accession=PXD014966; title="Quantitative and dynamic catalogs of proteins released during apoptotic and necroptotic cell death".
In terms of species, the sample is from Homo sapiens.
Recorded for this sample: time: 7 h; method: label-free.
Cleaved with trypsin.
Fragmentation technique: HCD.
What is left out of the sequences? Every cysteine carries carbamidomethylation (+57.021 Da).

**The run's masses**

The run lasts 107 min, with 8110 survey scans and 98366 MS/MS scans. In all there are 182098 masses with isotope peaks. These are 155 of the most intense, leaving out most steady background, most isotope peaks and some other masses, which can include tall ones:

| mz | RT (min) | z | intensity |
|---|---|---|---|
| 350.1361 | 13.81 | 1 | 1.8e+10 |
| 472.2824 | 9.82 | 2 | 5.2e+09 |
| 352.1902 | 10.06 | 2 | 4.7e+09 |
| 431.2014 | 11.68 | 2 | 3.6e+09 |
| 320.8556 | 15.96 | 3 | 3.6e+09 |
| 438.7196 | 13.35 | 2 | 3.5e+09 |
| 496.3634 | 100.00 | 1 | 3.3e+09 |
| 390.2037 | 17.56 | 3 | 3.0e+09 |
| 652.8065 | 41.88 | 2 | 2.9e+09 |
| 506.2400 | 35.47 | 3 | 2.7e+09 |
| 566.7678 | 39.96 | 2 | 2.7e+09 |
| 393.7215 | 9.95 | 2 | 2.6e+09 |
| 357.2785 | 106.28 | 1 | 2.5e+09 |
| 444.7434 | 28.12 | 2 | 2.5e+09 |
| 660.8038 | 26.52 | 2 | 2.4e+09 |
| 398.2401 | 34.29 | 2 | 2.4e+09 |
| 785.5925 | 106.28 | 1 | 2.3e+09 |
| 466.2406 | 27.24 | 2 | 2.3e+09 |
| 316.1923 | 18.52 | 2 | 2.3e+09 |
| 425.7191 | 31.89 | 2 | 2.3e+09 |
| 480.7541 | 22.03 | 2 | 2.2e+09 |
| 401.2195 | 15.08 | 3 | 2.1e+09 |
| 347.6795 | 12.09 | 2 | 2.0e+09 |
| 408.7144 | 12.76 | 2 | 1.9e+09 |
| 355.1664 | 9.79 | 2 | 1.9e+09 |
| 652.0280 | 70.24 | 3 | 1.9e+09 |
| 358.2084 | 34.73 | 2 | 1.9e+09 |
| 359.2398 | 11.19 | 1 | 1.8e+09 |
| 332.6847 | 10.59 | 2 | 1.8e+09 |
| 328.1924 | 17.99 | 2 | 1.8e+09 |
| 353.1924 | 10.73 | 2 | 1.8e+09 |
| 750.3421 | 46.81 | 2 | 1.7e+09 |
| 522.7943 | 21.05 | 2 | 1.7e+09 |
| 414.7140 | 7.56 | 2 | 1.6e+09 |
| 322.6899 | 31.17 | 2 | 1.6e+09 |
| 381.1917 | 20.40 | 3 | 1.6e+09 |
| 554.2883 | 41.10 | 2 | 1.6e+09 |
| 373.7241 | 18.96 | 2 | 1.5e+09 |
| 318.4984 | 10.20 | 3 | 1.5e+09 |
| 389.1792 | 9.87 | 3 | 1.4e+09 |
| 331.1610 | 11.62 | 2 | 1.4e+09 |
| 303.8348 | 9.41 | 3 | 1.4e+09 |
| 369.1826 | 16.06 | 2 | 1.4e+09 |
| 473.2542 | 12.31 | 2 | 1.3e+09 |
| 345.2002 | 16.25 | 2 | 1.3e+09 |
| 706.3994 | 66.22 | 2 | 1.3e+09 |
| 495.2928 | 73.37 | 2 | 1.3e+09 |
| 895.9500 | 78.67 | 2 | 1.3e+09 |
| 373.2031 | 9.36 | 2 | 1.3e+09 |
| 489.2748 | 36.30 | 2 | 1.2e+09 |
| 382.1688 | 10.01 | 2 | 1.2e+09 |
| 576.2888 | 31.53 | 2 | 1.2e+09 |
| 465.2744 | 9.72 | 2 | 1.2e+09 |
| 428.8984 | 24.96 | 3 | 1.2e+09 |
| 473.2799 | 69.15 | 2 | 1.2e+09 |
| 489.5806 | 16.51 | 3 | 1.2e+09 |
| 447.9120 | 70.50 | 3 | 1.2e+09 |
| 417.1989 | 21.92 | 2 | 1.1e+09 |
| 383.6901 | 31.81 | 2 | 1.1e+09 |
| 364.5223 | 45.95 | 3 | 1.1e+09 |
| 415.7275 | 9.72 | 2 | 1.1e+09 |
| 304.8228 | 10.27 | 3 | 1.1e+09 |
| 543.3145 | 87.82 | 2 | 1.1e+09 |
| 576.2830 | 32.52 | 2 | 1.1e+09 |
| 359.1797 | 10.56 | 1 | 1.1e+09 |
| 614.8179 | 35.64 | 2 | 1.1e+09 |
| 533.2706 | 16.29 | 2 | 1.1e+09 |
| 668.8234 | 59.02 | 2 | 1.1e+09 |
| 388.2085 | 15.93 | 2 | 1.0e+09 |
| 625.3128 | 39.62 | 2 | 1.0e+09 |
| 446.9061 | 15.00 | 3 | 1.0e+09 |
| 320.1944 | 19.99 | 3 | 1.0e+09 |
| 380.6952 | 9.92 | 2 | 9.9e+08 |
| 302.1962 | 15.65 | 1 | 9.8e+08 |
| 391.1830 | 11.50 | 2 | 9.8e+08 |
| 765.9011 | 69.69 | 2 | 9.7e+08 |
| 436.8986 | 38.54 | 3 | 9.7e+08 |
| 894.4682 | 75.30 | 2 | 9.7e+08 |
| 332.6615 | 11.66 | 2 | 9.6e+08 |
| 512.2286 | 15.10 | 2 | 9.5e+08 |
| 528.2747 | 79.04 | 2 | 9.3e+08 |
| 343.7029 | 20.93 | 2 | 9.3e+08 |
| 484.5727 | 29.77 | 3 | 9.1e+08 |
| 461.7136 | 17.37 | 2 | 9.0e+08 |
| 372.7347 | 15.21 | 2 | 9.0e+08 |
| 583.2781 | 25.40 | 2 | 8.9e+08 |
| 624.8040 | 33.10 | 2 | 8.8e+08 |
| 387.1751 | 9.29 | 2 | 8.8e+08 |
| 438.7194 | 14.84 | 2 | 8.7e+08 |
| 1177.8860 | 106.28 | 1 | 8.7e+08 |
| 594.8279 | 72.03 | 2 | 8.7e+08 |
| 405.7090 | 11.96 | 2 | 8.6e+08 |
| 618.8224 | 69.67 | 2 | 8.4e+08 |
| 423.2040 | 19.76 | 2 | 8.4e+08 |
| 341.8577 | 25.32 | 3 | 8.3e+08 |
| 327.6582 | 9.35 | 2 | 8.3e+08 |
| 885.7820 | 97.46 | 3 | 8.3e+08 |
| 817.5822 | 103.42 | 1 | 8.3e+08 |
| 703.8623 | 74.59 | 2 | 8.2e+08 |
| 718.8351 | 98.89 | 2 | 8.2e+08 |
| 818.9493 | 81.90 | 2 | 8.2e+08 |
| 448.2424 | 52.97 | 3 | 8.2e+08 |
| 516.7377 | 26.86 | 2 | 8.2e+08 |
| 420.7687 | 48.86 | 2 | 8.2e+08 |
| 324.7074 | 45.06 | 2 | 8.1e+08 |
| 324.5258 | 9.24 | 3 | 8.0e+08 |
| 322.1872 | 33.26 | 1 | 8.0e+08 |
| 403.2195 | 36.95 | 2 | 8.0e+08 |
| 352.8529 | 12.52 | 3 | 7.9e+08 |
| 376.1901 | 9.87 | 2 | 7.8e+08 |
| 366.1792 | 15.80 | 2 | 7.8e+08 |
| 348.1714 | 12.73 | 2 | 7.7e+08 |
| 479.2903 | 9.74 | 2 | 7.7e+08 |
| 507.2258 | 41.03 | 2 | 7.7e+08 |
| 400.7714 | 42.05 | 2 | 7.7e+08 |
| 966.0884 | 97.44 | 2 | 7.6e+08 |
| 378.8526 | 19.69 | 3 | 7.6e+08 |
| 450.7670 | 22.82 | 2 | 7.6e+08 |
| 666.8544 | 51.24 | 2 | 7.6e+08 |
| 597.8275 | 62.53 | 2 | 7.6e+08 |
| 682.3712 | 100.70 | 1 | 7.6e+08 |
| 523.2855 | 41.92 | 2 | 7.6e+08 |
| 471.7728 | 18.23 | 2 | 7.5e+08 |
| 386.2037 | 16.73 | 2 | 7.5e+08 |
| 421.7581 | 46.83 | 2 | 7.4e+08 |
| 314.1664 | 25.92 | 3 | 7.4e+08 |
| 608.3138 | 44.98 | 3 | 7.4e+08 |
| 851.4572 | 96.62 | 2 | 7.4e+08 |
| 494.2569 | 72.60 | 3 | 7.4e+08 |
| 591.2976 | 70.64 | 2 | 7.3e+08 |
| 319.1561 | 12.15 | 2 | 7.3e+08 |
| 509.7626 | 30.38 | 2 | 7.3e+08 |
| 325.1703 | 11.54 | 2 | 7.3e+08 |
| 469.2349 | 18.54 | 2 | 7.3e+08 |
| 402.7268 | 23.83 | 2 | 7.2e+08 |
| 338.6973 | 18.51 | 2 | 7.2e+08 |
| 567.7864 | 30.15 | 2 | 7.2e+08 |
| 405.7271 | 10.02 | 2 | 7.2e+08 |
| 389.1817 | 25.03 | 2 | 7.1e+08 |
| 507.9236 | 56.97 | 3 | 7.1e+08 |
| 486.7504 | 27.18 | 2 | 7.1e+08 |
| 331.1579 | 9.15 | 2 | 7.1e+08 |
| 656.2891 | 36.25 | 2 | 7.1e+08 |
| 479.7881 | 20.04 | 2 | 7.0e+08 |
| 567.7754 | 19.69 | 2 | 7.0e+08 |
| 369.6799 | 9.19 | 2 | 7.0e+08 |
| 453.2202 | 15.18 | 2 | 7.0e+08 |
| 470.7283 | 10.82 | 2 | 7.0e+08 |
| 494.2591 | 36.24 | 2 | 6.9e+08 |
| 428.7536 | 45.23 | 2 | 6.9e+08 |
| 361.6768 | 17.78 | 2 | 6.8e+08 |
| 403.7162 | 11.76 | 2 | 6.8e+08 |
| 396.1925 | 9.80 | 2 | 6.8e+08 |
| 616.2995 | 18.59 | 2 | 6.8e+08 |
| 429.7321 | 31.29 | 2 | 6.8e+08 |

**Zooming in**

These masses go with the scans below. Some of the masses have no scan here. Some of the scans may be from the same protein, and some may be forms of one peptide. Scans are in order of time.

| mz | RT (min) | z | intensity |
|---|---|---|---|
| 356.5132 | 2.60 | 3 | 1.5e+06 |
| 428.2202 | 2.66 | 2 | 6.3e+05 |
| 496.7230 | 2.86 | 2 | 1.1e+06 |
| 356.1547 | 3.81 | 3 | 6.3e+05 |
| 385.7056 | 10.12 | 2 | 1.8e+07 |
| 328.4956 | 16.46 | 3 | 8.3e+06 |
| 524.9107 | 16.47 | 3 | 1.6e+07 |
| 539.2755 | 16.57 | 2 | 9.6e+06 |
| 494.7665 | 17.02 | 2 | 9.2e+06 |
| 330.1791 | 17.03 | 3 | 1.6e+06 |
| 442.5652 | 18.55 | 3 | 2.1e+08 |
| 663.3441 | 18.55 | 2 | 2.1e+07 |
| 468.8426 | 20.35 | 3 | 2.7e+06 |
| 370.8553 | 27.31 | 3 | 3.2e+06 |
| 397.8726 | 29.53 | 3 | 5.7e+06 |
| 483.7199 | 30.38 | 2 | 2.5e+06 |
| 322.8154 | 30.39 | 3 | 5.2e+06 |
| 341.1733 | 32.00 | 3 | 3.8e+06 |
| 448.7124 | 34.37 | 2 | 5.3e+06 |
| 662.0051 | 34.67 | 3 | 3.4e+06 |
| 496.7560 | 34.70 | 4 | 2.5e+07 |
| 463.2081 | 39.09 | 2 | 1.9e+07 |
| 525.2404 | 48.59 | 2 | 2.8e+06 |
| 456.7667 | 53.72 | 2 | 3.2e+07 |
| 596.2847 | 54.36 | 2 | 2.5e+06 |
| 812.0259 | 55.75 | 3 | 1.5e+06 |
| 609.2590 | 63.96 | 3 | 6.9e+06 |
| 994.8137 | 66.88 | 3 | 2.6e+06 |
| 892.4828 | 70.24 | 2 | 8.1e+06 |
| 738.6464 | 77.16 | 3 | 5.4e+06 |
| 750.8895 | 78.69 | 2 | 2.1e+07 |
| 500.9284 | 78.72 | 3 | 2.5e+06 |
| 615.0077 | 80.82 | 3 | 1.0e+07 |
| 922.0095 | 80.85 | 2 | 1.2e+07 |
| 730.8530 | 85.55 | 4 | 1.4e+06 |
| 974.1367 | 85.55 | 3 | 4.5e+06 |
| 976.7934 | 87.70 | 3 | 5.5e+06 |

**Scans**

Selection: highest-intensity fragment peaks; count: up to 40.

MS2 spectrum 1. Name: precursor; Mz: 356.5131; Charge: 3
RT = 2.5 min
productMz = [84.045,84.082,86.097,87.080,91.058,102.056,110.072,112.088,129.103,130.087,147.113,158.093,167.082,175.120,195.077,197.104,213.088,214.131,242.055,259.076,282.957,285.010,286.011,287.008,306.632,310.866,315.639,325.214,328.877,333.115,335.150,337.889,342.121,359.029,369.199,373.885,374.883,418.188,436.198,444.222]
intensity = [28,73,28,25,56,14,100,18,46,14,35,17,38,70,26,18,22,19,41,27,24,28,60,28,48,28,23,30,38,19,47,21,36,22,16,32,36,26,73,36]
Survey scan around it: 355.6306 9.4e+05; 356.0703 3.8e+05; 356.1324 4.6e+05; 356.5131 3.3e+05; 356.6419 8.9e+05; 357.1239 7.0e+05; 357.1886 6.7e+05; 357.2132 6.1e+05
Peak assignments: 110.072 = imm. H; 175.120 = y1; 214.131 = y2-H2O; 112.088 = imm. R-NH3; 158.093 = y1-NH3; 369.199 = y3
Suggested sequence: HPNNVHHGR 0.90

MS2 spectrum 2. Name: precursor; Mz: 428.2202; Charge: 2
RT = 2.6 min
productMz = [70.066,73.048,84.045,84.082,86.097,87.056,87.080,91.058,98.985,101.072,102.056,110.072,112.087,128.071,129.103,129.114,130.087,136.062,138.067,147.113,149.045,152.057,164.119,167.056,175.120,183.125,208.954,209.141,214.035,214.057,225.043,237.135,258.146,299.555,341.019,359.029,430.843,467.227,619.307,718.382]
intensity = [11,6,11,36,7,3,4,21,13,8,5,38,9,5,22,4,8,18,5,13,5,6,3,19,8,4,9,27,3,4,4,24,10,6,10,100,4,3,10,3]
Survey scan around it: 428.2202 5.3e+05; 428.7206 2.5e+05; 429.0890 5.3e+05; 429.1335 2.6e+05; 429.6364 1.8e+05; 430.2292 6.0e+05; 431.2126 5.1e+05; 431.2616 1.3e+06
Peak assignments: 110.072 = imm. H; 84.082 = imm. K-NH3; 209.141 = a2; 237.135 = b2; 129.103 = y1-H2O; 147.113 = y1; 84.045 = imm. E-H2O; 258.146 = y2-NH3; 619.307 = y5; 101.072 = imm. Q; 130.087 = y1-NH3; 102.056 = imm. E; 467.227 = b4; 718.382 = y6; 87.056 = imm. N
Suggested sequence: HVTENQK 0.98

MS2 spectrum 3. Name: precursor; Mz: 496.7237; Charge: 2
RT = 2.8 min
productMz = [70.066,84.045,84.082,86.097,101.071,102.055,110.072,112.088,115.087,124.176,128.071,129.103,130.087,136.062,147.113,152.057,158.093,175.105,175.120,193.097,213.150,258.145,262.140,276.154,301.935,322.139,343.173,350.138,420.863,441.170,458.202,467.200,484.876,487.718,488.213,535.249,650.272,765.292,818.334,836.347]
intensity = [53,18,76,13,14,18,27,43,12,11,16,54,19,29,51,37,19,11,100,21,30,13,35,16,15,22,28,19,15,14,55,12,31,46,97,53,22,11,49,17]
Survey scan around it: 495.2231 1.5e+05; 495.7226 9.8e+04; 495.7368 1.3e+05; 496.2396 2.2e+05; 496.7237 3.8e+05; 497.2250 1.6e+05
Peak assignments: 175.120 = y1; 488.213 = precursor-NH3^2; 458.202 = b4; 535.249 = y5; 818.334 = b8; 487.718 = precursor-H2O^2; 112.088 = imm. R-NH3; 343.173 = b3; 650.272 = y6; 158.093 = y1-NH3; 836.347 = y8; 441.170 = b4-NH3; 765.292 = y7
Suggested sequence: RADDTSGDR 0.99

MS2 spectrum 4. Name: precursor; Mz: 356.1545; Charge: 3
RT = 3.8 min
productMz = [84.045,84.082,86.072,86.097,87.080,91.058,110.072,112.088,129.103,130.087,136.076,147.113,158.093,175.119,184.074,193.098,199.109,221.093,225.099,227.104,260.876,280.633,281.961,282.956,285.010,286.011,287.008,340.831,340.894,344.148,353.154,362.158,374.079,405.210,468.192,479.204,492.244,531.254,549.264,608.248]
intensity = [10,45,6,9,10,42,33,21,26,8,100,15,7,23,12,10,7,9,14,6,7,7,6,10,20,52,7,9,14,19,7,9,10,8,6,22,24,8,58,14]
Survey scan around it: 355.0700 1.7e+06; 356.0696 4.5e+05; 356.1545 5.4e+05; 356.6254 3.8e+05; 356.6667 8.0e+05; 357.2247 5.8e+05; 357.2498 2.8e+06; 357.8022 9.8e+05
Peak assignments: 110.072 = imm. H; 175.119 = y1; 479.204 = y4; 112.088 = imm. R-NH3; 344.148 = b3-H2O; 608.248 = y5; 225.099 = b2; 84.045 = imm. E-H2O; 362.158 = b3; 158.093 = y1-NH3; 353.154 = y6^2
Suggested sequence: SHHPESGCR 0.99

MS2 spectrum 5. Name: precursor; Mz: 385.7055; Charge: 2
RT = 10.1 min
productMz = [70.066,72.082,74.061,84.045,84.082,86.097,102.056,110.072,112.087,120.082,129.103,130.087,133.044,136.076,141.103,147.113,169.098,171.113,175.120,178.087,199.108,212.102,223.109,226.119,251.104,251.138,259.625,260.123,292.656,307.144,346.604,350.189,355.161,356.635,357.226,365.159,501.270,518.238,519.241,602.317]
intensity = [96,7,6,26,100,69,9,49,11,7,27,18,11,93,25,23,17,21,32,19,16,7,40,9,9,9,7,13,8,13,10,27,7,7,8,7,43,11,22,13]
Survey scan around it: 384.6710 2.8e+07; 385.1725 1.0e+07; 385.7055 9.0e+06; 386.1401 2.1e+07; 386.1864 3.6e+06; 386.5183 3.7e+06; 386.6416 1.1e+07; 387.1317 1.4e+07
Peak assignments: 84.082 = imm. K-NH3; 70.066 = imm. P; 501.270 = y4; 350.189 = y6^2; 129.103 = y1-H2O; 84.045 = imm. E-H2O; 141.103 = a2; 147.113 = y1; 130.087 = y1-NH3; 169.098 = b2; 602.317 = y5; 102.056 = imm. E; 251.138 = y4^2; 292.656 = y5-H2O^2; 355.161 = internal-PQE; 74.061 = imm. T
Suggested sequence: APTPQEK 0.98

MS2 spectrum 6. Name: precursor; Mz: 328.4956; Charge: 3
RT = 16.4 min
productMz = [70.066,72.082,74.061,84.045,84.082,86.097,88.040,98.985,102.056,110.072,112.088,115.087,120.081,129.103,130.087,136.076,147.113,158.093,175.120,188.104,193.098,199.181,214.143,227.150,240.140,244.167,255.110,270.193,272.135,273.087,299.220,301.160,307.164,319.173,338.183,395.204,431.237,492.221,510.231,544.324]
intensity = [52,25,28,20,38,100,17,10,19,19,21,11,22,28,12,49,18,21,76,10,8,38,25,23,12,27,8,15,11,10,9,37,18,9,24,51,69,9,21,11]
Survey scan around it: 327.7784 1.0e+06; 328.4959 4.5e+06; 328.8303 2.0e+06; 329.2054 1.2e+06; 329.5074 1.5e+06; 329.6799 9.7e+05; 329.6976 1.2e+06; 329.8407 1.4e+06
Peak assignments: 86.097 = imm. L/I; 175.120 = y1; 395.204 = y3; 136.076 = imm. Y; 338.183 = y2; 510.231 = y4; 112.088 = imm. R-NH3; 158.093 = y1-NH3; 307.164 = precursor-CH4SO^3; 88.040 = imm. D; 270.193 = b2; 492.221 = y4-H2O; 299.220 = a3
Suggested sequence: RLGM[+15.9949]DGYR 0.99

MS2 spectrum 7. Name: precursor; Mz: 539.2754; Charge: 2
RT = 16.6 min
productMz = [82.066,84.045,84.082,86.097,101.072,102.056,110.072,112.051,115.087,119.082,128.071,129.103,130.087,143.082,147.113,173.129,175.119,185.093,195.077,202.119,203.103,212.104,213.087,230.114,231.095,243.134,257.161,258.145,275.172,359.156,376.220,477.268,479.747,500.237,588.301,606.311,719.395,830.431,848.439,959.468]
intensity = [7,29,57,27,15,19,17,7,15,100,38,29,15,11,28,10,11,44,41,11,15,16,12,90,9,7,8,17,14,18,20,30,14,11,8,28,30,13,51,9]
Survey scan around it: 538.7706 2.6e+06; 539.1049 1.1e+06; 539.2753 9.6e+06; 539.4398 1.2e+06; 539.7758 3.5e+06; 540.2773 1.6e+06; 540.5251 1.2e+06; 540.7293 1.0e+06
Peak assignments: 230.114 = b2; 84.082 = imm. K-NH3; 848.439 = y7; 185.093 = internal-TT-H2O; 719.395 = y6; 477.268 = y4; 129.103 = y1-H2O; 84.045 = imm. E-H2O; 147.113 = y1; 606.311 = y5; 86.097 = imm. L/I; 376.220 = y3; 102.056 = imm. E; 359.156 = b3; 258.145 = y2-NH3; 212.104 = b2-H2O; 101.072 = imm. Q; 203.103 = internal-TT; 130.087 = y1-NH3; 275.172 = y2; 479.747 = y8-H2O^2; 830.431 = y7-H2O; 213.087 = b2-NH3; 202.119 = a2; 500.237 = internal-QELE; 959.468 = y8-NH3; 588.301 = y5-H2O; 257.161 = y2-H2O; 243.134 = internal-EL
Suggested sequence: TQELETTQK 0.99

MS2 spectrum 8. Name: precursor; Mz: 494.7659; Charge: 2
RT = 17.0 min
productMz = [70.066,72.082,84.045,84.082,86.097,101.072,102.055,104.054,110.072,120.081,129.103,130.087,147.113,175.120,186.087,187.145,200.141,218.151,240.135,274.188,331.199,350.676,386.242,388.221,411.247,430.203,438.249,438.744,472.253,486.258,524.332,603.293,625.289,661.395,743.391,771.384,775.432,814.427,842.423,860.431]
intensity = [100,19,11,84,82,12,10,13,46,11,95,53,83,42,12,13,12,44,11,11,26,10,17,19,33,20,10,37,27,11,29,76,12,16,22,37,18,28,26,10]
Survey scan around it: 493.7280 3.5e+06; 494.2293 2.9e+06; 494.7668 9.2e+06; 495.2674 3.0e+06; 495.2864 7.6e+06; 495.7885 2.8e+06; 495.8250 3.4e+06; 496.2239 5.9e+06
Peak assignments: 70.066 = imm. P; 129.103 = y1-H2O; 84.082 = imm. K-NH3; 147.113 = y1; 603.293 = b5; 130.087 = y1-NH3; 218.151 = y2; 771.384 = b7; 814.427 = a8; 472.253 = b4; 842.423 = b8; 743.391 = a7; 72.082 = imm. V; 386.242 = y4; 104.054 = imm. M; 200.141 = y2-H2O; 84.045 = imm. E-H2O; 240.135 = internal-PAA; 486.258 = precursor-NH3^2; 102.055 = imm. E; 350.676 = b6^2
Suggested sequence: RVSEMPAAK 0.99

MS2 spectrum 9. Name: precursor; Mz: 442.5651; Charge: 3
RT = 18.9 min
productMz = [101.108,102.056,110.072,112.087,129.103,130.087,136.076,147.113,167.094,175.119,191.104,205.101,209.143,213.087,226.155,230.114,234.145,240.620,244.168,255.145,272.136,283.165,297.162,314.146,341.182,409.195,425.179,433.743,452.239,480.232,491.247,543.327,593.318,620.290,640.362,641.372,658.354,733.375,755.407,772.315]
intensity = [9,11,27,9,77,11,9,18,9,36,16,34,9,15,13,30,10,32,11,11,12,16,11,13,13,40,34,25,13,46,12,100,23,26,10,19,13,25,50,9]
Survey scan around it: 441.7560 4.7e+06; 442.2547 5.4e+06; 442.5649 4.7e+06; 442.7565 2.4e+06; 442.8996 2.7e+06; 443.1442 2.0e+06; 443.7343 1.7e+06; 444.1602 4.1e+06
Peak assignments: 129.103 = y1-H2O; 480.232 = b4; 409.195 = b3; 205.101 = b3^2; 240.620 = b4^2; 110.072 = imm. H; 620.290 = y5; 733.375 = y6; 593.318 = b5; 147.113 = y1; 452.239 = a4; 491.247 = y4; 272.136 = b2; 297.162 = b5^2; 130.087 = y1-NH3; 102.056 = imm. E; 234.145 = y2; 101.108 = imm. K; 112.087 = imm. R-NH3
Suggested sequence: RDHALLEEQSK 0.99

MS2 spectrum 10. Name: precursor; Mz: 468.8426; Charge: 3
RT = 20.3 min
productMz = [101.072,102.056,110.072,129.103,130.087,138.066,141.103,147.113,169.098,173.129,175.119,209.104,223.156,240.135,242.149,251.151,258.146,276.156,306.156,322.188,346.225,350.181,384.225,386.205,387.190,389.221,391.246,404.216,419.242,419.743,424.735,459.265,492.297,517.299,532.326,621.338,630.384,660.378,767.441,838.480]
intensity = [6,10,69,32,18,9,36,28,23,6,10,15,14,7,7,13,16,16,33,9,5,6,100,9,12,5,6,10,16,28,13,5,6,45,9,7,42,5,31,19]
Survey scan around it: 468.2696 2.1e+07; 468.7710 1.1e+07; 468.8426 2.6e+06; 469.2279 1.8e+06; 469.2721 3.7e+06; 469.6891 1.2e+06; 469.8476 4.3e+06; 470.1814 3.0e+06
Peak assignments: none made
Suggested sequence: unknown

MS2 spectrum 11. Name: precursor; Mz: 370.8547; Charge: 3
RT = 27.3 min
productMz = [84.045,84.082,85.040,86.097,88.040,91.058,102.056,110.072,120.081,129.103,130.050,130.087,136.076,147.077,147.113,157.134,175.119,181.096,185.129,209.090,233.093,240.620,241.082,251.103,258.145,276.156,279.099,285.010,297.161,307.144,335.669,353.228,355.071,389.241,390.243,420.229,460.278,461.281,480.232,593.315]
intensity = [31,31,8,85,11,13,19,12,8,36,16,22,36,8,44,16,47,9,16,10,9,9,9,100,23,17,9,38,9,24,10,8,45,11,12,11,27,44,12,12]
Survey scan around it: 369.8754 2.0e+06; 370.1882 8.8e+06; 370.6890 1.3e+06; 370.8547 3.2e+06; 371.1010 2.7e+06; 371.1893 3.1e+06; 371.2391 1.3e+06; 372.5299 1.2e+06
Peak assignments: none made
Suggested sequence: none found

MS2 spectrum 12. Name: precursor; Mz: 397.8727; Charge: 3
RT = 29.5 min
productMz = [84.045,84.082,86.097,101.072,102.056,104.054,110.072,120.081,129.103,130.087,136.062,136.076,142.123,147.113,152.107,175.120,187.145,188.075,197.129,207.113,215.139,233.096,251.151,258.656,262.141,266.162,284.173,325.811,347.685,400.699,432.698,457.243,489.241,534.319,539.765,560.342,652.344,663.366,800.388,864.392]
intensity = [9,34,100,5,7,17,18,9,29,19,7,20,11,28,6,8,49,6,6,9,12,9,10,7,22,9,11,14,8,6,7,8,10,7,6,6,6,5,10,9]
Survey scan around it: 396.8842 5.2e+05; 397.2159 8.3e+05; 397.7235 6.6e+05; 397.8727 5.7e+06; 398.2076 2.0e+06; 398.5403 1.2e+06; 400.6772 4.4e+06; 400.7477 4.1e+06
Peak assignments: 86.097 = imm. L/I; 187.145 = a2; 84.082 = imm. K-NH3; 129.103 = y1-H2O; 147.113 = y1; 262.141 = y2; 130.087 = y1-NH3; 104.054 = imm. M; 215.139 = b2; 800.388 = y7-CH4SO; 489.241 = y8^2; 864.392 = y7; 457.243 = y8-CH4SO^2; 432.698 = y7^2; 197.129 = b2-H2O; 539.765 = y9^2; 400.699 = y7-CH4SO^2
Suggested sequence: LTLSM[+15.9949]RPDDK 0.99

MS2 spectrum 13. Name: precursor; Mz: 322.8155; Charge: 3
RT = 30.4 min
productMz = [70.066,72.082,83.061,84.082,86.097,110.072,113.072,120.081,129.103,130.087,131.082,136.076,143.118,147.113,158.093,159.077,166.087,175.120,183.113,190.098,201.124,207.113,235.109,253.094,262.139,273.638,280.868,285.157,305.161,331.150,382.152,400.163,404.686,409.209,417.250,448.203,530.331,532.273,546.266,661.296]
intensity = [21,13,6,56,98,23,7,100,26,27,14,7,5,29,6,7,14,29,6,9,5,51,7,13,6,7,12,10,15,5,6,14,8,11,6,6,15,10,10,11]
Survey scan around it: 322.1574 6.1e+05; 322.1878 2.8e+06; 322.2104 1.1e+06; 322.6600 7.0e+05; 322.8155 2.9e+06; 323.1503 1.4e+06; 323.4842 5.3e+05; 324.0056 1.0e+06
Peak assignments: 120.081 = imm. F; 84.082 = imm. K-NH3; 147.113 = y1; 130.087 = y1-NH3; 129.103 = y1-H2O; 110.072 = imm. H; 131.082 = a2; 400.163 = internal-FN[+0.9840]H; 661.296 = y5; 409.209 = y3; 546.266 = y4; 404.686 = y6^2; 273.638 = y4^2; 159.077 = b2; 448.203 = y7^2; 262.139 = y2; 331.150 = y5^2
Suggested sequence: ASFN[+0.9840]HFDK 0.99

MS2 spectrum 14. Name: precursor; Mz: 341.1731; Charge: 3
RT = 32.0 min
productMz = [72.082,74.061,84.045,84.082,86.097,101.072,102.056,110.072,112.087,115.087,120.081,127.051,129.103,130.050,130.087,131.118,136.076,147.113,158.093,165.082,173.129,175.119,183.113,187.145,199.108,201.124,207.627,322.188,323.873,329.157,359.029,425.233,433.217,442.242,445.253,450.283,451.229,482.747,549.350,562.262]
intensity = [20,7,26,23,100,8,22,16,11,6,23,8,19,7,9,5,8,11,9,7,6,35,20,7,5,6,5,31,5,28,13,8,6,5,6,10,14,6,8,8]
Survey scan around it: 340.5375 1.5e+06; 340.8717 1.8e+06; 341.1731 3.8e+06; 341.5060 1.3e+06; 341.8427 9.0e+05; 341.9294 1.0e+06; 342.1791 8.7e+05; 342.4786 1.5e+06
Peak assignments: 86.097 = imm. L/I; 175.119 = y1; 322.188 = y2; 329.157 = b3; 84.045 = imm. E-H2O; 120.081 = imm. F; 102.056 = imm. E; 451.229 = y3; 112.087 = imm. R-NH3; 158.093 = y1-NH3; 562.262 = y4-H2O; 425.233 = y6^2; 165.082 = b3^2; 482.747 = y7^2; 433.217 = y3-H2O; 442.242 = b4
Suggested sequence: GDRLEEFR 0.99

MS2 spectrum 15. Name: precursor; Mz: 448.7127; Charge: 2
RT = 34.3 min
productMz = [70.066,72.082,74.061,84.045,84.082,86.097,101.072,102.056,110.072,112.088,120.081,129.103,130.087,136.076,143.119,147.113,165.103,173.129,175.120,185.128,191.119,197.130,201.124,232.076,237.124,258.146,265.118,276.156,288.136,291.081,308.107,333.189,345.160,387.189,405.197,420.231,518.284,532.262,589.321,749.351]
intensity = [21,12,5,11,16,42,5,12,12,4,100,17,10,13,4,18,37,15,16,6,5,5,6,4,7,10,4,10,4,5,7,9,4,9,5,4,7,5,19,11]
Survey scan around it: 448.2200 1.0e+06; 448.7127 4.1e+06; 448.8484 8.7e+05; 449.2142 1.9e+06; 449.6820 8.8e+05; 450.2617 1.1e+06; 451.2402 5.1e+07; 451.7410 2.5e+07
Peak assignments: 120.081 = imm. F; 86.097 = imm. L/I; 589.321 = y5; 147.113 = y1; 129.103 = y1-H2O; 84.082 = imm. K-NH3; 102.056 = imm. E; 84.045 = imm. E-H2O; 749.351 = y6; 130.087 = y1-NH3; 276.156 = y2; 258.146 = y2-H2O; 387.189 = y3-H2O; 308.107 = b2; 518.284 = y4; 185.128 = internal-AL; 405.197 = y3; 345.160 = internal-CAL; 232.076 = internal-CA
Suggested sequence: FCALEEK 0.99

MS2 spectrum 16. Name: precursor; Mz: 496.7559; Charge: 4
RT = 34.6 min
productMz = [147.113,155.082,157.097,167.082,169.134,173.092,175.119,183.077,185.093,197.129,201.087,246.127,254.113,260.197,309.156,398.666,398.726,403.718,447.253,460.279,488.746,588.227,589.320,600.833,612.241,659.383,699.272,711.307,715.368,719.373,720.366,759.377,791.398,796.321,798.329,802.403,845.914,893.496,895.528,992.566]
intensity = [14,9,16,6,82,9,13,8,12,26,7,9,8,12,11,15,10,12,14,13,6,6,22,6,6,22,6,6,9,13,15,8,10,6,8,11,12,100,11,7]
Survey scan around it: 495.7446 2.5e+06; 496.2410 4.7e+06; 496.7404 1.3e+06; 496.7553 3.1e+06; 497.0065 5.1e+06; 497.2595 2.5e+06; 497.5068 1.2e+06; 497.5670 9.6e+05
Peak assignments: 893.496 = y8; 169.134 = a2; 197.129 = b2; 659.383 = y6; 157.097 = internal-PS-CO; 447.253 = y8^2; 175.119 = y1; 185.093 = internal-PS; 845.914 = y17^2; 802.403 = y16^2; 398.726 = y7^2; 715.368 = y14^2; 992.566 = y9; 167.082 = internal-PS-H2O; 600.833 = y11^2
Suggested sequence: PVPSSSGGDAHVPHGSQVIR 0.99

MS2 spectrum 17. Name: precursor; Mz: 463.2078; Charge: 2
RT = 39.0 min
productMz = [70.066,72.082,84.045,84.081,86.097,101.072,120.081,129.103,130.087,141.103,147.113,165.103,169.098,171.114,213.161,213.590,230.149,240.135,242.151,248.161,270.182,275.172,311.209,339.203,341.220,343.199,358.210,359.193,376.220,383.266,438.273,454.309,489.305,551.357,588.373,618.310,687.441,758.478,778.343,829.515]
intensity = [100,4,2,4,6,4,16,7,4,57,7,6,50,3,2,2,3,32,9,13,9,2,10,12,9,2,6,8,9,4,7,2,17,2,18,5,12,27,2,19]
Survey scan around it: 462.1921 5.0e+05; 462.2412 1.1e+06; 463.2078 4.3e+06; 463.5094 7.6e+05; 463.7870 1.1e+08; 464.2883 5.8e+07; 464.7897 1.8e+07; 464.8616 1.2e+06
Peak assignments: none made
Suggested sequence: not identified

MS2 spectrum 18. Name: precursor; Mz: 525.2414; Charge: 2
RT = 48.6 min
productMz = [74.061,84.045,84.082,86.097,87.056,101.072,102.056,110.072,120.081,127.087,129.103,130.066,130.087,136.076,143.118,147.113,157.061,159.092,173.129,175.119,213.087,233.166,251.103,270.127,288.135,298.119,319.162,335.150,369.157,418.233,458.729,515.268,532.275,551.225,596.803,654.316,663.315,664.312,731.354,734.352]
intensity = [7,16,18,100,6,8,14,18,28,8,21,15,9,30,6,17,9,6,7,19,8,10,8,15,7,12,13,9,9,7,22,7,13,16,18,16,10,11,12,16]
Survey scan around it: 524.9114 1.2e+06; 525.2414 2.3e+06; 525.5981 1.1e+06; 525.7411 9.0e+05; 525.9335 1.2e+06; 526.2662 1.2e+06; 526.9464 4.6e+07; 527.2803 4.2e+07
Peak assignments: 129.103 = y1-H2O; 84.082 = imm. K-NH3; 147.113 = y1; 734.352 = y7; 84.045 = imm. E-H2O; 102.056 = a1; 532.275 = y5; 319.162 = y3; 298.119 = b2-H2O; 663.315 = y6; 130.087 = y1-NH3; 369.157 = b3-H2O; 288.135 = a2; 418.233 = y4; 159.092 = imm. W; 87.056 = imm. N
Suggested sequence: EWAMNVGDK 0.99

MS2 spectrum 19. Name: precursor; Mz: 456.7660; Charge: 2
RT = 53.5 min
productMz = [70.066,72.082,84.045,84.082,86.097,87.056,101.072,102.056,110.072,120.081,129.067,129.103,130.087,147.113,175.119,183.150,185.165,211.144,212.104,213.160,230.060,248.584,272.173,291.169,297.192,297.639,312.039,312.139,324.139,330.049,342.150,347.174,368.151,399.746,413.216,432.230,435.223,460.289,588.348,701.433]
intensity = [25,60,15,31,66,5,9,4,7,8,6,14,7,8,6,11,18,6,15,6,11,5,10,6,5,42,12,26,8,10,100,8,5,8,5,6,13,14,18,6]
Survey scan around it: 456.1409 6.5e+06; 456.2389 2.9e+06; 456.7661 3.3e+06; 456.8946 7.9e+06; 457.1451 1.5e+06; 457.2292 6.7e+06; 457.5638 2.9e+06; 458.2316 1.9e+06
Peak assignments: 86.097 = imm. L/I; 70.066 = imm. P; 588.348 = y5; 84.045 = imm. Q-NH3; 212.104 = b3; 460.289 = y4; 101.072 = imm. Q; 399.746 = y7^2; 701.433 = y6; 175.119 = y1; 87.056 = a2
Suggested sequence: GGPLQALTR 0.99

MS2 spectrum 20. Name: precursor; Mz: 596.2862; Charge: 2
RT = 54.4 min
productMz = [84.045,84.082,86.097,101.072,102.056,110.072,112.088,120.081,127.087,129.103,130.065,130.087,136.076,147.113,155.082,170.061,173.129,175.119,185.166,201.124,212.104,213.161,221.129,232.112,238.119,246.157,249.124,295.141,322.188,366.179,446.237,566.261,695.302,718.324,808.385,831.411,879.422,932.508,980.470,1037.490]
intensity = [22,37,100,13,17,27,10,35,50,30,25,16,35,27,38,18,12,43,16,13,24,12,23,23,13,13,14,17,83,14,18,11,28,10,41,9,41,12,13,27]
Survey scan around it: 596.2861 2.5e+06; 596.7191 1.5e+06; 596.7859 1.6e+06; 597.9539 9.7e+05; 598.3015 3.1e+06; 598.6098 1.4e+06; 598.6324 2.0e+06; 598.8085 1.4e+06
Peak assignments: 86.097 = imm. L/I; 322.188 = y2; 127.087 = a2; 175.119 = y1; 879.422 = y7; 808.385 = y6; 155.082 = b2; 120.081 = imm. F; 695.302 = y5; 1037.490 = y9; 212.104 = b3; 84.045 = imm. E-H2O; 102.056 = imm. E; 295.141 = b4-H2O; 366.179 = b5-H2O; 980.470 = y8; 566.261 = y4; 112.088 = imm. R-NH3
Suggested sequence: GPGTALEEDFR 0.99

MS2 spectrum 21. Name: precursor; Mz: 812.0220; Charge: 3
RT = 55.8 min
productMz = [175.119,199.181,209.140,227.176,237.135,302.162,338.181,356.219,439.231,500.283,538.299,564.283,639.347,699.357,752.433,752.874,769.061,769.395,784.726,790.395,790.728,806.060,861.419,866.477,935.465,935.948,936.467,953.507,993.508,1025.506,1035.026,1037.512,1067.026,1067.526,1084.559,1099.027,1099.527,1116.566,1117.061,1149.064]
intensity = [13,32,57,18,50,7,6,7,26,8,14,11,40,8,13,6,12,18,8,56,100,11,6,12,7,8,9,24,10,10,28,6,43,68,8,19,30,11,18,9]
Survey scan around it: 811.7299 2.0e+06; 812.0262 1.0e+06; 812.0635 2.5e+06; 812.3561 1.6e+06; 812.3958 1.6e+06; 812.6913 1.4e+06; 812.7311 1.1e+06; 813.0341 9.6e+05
Peak assignments: 639.347 = y5; 199.181 = a2; 439.231 = y3; 953.507 = y8; 227.176 = b2; 538.299 = y4; 175.119 = y1; 752.433 = y6; 866.477 = y7; 356.219 = b3; 338.181 = y2
Suggested sequence: LIEAEDNM[+15.9949]NCQM[+15.9949]SNITVTYR 0.90

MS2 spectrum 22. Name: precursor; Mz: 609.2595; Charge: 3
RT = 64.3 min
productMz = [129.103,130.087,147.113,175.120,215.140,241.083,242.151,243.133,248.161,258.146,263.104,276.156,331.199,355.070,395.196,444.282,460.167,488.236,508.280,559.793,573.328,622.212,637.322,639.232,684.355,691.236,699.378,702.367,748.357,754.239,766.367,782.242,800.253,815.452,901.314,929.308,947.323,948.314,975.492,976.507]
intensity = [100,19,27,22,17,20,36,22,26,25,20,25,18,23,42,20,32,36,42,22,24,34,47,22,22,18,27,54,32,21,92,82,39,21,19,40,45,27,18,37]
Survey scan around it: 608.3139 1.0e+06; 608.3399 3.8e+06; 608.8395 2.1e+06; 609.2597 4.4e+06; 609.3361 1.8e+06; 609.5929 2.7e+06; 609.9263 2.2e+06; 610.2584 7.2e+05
Peak assignments: 129.103 = y1-H2O; 766.367 = y6; 782.242 = b6-H2O; 702.367 = y6-CH4SO; 637.322 = y5; 947.323 = b7; 508.280 = y4; 395.196 = y3; 929.308 = b7-H2O; 800.253 = b6; 622.212 = b5-H2O; 748.357 = y6-H2O; 147.113 = y1; 248.161 = y2; 573.328 = y5-CH4SO; 243.133 = internal-LE; 815.452 = y7-CH4SO; 263.104 = b4^2; 444.282 = y4-CH4SO; 241.083 = b2-H2O; 130.087 = y1-NH3; 331.199 = y3-CH4SO; 215.140 = internal-LE-CO
Suggested sequence: EEEHDCFLEEIM[+15.9949]TK 0.99

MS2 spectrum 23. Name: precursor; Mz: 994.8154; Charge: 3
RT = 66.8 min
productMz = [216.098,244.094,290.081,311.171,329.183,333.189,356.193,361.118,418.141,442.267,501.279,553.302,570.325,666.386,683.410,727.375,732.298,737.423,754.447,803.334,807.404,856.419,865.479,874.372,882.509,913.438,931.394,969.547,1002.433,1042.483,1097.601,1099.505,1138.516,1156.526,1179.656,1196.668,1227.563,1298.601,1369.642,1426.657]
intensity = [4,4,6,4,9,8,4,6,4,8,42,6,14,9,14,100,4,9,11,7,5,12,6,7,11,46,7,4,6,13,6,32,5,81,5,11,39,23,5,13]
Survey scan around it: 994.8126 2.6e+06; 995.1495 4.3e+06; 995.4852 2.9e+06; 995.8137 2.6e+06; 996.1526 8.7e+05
Peak assignments: 727.375 = y7; 1156.526 = y12; 913.438 = y9; 501.279 = y5; 1227.563 = y13; 1099.505 = y11; 1298.601 = y14; 683.410 = b6; 570.325 = b5; 1042.483 = y10; 1426.657 = y16; 856.419 = y8; 882.509 = b8; 1196.668 = b11; 754.447 = b7; 666.386 = b6-NH3; 329.183 = b3; 737.423 = b7-NH3; 333.189 = y3; 442.267 = b4; 361.118 = internal-CEA; 553.302 = b5-NH3; 1097.601 = b10; 865.479 = b8-NH3; 290.081 = internal-CE; 1138.516 = y12-H2O; 1369.642 = y15; 311.171 = b3-H2O; 418.141 = internal-CEAG; 969.547 = b9; 356.193 = internal-NLQ; 216.098 = internal-TN; 244.094 = internal-GGE
Suggested sequence: LTNLQLAQSQVCEAGAAAGGEGEPEPAGTR 0.99

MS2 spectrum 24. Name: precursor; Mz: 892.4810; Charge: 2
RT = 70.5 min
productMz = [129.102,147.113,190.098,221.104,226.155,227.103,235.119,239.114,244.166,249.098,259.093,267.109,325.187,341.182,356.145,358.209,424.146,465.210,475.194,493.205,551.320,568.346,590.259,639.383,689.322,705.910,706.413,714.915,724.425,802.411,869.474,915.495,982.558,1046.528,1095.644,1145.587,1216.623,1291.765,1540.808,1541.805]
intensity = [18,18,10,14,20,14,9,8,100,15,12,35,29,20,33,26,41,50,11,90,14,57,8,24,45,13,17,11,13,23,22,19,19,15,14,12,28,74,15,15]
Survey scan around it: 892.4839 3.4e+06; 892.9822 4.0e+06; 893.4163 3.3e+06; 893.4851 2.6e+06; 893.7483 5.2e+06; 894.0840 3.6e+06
Peak assignments: none made
Suggested sequence: no peptide assigned

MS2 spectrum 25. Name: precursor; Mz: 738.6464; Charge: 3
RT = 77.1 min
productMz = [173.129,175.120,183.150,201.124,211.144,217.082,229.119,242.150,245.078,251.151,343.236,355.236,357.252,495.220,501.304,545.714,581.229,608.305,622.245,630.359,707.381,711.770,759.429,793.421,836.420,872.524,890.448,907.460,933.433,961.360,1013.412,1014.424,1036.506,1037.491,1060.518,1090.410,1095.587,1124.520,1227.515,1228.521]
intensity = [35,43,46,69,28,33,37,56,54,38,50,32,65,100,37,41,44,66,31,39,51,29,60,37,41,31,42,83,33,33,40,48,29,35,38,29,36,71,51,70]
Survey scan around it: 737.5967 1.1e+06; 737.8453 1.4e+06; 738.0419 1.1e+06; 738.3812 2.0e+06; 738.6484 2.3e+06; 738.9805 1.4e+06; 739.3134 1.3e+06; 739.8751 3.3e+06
Peak assignments: none made
Suggested sequence: unidentified

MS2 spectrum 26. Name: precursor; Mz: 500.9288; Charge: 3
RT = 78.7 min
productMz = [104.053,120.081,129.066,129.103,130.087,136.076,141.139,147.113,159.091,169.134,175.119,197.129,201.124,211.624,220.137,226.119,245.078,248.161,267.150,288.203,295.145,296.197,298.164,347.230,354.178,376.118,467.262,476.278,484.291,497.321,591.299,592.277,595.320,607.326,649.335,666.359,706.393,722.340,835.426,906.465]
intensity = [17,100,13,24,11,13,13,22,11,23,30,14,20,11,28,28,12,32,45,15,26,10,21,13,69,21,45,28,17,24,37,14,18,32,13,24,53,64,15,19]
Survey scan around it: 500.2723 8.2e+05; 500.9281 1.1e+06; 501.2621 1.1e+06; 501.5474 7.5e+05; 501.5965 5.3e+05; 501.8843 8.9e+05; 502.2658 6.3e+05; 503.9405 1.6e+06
Peak assignments: 354.178 = b3; 722.340 = y6; 467.262 = b4; 591.299 = y5; 248.161 = y2; 476.278 = y4; 226.119 = b2; 129.103 = y1-H2O; 666.359 = b6; 147.113 = y1; 376.118 = internal-MDE; 201.124 = internal-VT; 906.465 = y8; 595.320 = b5; 104.053 = imm. M; 835.426 = y7; 649.335 = b6-NH3; 347.230 = y3; 245.078 = internal-DE; 130.087 = y1-NH3
Suggested sequence: PQQIQALMDEVTK 0.99

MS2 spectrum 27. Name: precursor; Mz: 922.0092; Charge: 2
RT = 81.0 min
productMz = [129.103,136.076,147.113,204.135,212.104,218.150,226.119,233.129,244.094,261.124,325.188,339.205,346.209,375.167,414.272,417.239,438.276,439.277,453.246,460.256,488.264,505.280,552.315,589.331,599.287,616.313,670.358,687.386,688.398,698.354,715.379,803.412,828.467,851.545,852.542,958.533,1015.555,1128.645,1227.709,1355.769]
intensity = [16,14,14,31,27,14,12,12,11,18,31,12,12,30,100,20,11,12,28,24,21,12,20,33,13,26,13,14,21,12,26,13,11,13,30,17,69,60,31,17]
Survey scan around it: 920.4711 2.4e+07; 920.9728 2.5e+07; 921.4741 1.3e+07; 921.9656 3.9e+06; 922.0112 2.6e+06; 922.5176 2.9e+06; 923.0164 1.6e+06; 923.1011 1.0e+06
Peak assignments: 1015.555 = y11; 1128.645 = y12; 589.331 = y6; 1227.709 = y13; 325.188 = internal-PNL; 375.167 = b3; 453.246 = internal-PNLQ; 212.104 = internal-PN; 715.379 = b6; 616.313 = b5; 688.398 = y7; 552.315 = internal-PNLQV; 261.124 = b2; 958.533 = y10; 1355.769 = y14; 129.103 = y1-H2O; 687.386 = a6; 136.076 = imm. Y; 218.150 = y2; 147.113 = y1; 599.287 = b5-NH3; 233.129 = a2; 346.209 = y3; 698.354 = b6-NH3; 828.467 = b7
Suggested sequence: YPNLQVIGGNVVTAAQAK 0.99

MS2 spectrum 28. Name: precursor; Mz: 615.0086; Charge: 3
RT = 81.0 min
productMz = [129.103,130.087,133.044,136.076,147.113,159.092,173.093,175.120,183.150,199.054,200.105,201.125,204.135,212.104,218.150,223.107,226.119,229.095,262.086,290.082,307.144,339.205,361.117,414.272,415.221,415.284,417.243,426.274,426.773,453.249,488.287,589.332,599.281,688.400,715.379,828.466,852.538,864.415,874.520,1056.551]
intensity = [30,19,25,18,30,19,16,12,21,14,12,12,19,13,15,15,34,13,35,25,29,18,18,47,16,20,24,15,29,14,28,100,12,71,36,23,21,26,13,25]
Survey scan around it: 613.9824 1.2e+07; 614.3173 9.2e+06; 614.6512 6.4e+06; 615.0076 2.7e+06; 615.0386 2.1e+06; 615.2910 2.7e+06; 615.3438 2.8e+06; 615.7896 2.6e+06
Same neutral mass as scan 27, at another charge and at about the same time. Shared peaks include scan 27's b6, b7, y1, y2, y6 and y7.
Peak assignments: 589.332 = y6; 688.400 = y7; 715.379 = b6; 129.103 = y1-H2O; 147.113 = y1; 488.287 = y5; 1056.551 = b10; 417.243 = y4; 828.466 = b7; 130.087 = y1-NH3; 136.076 = imm. Y; 173.093 = internal-TA; 218.150 = y2; 453.249 = internal-PNLQ; 229.095 = internal-GGN; 212.104 = internal-PN; 201.125 = y2-NH3; 599.281 = b5-NH3; 200.105 = internal-AQ
Suggested sequence: YPNLQVIGGNVVTAAQAK 0.99

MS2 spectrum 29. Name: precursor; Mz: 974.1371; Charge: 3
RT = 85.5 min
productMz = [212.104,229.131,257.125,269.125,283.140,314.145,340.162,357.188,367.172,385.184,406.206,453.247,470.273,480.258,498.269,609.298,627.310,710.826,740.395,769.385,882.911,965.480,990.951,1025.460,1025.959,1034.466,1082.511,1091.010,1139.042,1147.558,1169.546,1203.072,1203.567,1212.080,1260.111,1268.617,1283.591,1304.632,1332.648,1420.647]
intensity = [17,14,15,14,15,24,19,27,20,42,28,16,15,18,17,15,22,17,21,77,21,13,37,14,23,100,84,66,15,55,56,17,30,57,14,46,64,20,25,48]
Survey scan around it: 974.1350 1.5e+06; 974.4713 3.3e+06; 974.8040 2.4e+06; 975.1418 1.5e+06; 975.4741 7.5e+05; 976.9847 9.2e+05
Peak assignments: 1034.466 = y20^2; 1082.511 = y10; 769.385 = y7; 1091.010 = y21^2; 1283.591 = y12; 1212.080 = y23^2; 1169.546 = y11; 1147.558 = y22^2; 1420.647 = y13; 1268.617 = y24^2; 385.184 = b6; 990.951 = y19^2; 1203.567 = y23-NH3^2; 406.206 = y4; 357.188 = a6; 1332.648 = y26^2; 314.145 = b5; 1025.959 = y20-NH3^2; 627.310 = b8; 740.395 = b9; 882.911 = y17^2; 367.172 = b6-H2O; 480.258 = b7-H2O; 1203.072 = y23-H2O^2; 498.269 = b7; 710.826 = y13^2; 609.298 = b8-H2O; 470.273 = a7; 257.125 = b4; 1139.042 = y22-NH3^2; 1025.460 = y20-H2O^2; 229.131 = a4; 1260.111 = y24-NH3^2
Suggested sequence: GGAAGALELLSSESGSLHNSPTDSYLGSSR 0.99

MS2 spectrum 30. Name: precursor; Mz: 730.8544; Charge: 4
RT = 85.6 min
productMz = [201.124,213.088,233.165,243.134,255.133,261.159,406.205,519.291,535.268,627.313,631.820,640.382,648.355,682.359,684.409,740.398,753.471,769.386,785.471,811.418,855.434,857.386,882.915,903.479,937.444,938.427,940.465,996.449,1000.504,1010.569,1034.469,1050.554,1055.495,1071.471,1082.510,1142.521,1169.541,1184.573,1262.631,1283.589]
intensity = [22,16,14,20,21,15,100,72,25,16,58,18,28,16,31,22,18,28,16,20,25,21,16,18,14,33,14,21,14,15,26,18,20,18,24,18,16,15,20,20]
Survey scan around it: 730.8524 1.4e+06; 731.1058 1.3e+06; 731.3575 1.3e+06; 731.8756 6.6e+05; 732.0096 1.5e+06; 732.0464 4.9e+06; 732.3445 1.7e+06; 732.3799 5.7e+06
The same neutral mass as scan 29, at another charge and at about the same time. The peaks in common include that scan's b9, y4, y7, y10, y11, y12, y17^2 and y20^2.
Peak assignments: 406.205 = y4; 519.291 = y5; 938.427 = y18-H2O^2; 769.386 = y7; 1034.469 = y20^2; 1082.510 = y10; 740.398 = b9; 201.124 = internal-LS; 1283.589 = y12; 243.134 = internal-LE; 1169.541 = y11; 882.915 = y17^2; 627.313 = b8; 682.359 = y6
Suggested sequence: GGAAGALELLSSESGSLHNSPTDSYLGSSR 0.90

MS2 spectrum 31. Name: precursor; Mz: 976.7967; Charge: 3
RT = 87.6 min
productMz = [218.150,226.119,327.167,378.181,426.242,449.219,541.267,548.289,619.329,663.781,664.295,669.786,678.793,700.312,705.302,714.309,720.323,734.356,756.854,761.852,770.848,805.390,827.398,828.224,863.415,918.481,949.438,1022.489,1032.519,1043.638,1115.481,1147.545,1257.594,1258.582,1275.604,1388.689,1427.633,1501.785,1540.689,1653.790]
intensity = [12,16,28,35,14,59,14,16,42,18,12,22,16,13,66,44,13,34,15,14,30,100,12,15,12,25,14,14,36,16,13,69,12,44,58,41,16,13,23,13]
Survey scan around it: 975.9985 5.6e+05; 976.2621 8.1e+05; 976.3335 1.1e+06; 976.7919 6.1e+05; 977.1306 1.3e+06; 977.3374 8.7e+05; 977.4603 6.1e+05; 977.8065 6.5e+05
Peak assignments: 805.390 = y8; 1147.545 = y11; 705.302 = b14-H2O^2; 449.219 = y4; 1275.604 = y12; 714.309 = b14^2; 1258.582 = y12-NH3; 619.329 = y6; 1388.689 = y13; 1032.519 = y10; 378.181 = y3; 734.356 = y7; 770.848 = b15^2; 327.167 = b4; 918.481 = y9; 1540.689 = b15; 669.786 = b13-H2O^2; 1427.633 = b14; 678.793 = b13^2; 548.289 = y5; 226.119 = internal-PGA; 1022.489 = b10; 761.852 = b15-H2O^2; 426.242 = b5; 541.267 = b6; 1501.785 = y14; 1653.790 = b16; 218.150 = y2; 827.398 = b16^2; 1257.594 = y12-H2O
Suggested sequence: TPGAVN[+0.9840]ACHLSCSALLQDNIADAVACAK 0.98

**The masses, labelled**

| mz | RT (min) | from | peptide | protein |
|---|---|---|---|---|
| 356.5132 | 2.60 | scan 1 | HPNNVHHGR | ADGRA2 |
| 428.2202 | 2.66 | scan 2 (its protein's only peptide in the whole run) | HVTENQK | PIBF1 (rests on one peptide) |
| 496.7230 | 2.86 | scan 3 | RADDTSGDR | GPALPP1 |
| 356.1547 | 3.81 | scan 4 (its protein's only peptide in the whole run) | SHHPESGCR | CPTP (rests on one peptide) |
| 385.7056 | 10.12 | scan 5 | APTPQEK | GTF2F1 |
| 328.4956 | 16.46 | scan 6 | RLGM[+15.9949]DGYR | LYZ |
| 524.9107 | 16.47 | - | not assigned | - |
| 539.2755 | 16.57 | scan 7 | TQELETTQK | KIF11 |
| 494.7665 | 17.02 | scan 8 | RVSEMPAAK | GTF2F1 |
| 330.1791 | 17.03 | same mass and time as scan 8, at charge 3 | RVSEMPAAK | GTF2F1 |
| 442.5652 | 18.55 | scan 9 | RDHALLEEQSK | ACTN4 |
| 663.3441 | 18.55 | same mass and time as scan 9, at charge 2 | RDHALLEEQSK | ACTN4 |
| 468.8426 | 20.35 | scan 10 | not assigned | - |
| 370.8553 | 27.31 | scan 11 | not assigned | - |
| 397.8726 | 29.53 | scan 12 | LTLSM[+15.9949]RPDDK | PITRM1 |
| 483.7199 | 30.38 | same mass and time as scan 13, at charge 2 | ASFN[+0.9840]HFDK | ACTN4 |
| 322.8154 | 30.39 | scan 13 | ASFN[+0.9840]HFDK | ACTN4 |
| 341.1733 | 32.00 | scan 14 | GDRLEEFR | PRDX4 |
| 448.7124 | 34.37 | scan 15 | FCALEEK | KIF11 |
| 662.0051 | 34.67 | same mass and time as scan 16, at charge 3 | PVPSSSGGDAHVPHGSQVIR | PITRM1 |
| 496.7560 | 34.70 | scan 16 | PVPSSSGGDAHVPHGSQVIR | PITRM1 |
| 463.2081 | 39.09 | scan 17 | not assigned | - |
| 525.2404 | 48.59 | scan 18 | EWAMNVGDK | COMT |
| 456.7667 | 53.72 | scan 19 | GGPLQALTR | TMPO |
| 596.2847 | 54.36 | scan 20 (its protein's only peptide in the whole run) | GPGTALEEDFR | ZC3H12D (rests on one peptide) |
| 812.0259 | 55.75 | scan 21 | LIEAEDNM[+15.9949]NCQM[+15.9949]SNITVTYR | SNRPD3 |
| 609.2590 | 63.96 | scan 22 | EEEHDCFLEEIM[+15.9949]TK | IMPDH2 |
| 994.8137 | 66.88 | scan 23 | LTNLQLAQSQVCEAGAAAGGEGEPEPAGTR | ADGRA2 |
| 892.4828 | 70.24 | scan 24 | not assigned | - |
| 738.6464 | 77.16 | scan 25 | not assigned | - |
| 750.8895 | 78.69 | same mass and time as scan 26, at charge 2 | PQQIQALMDEVTK | MARS1 |
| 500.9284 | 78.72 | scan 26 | PQQIQALMDEVTK | MARS1 |
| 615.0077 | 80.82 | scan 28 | YPNLQVIGGNVVTAAQAK | IMPDH2 |
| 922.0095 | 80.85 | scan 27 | YPNLQVIGGNVVTAAQAK | IMPDH2 |
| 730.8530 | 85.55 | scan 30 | GGAAGALELLSSESGSLHNSPTDSYLGSSR | ADGRA2 |
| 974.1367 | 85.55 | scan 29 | GGAAGALELLSSESGSLHNSPTDSYLGSSR | ADGRA2 |
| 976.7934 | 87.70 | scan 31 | TPGAVN[+0.9840]ACHLSCSALLQDNIADAVACAK | LYZ |

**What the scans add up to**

- Scans 1, 23, 29 and 30: 3 peptides of Adhesion G protein-coupled receptor A2 (ADGRA2, Q96PE1). These scans cover residues 1136-1165, 1172-1180 and 1206-1235 of its 1338 residues.
- Scans 5 and 8: 2 peptides of General transcription factor IIF subunit 1 (GTF2F1, P35269). These scans cover residues 329-335 and 413-421 of its 517 residues.
- Scans 6 and 31: 2 peptides of Lysozyme C (LYZ, P61626). These scans cover residues 32-39 and 88-115 of its 148 residues.
- Scans 7 and 15: 2 peptides of Kinesin-like protein KIF11 (KIF11, P52732). These scans cover residues 458-466 and 733-739 of its 1056 residues.
- Scans 9 and 13: 2 peptides of Alpha-actinin-4 (ACTN4, O43707). These scans cover residues 633-643 and 772-779 of its 911 residues.
- Scans 12 and 16: 2 peptides of Presequence protease, mitochondrial (PITRM1, Q5JRX3). These scans cover residues 500-509 and 821-840 of its 1037 residues.
- Scans 22, 27 and 28: 2 peptides of Inosine-5'-monophosphate dehydrogenase 2 (IMPDH2, P12268). These scans cover residues 168-181 and 294-311 of its 514 residues.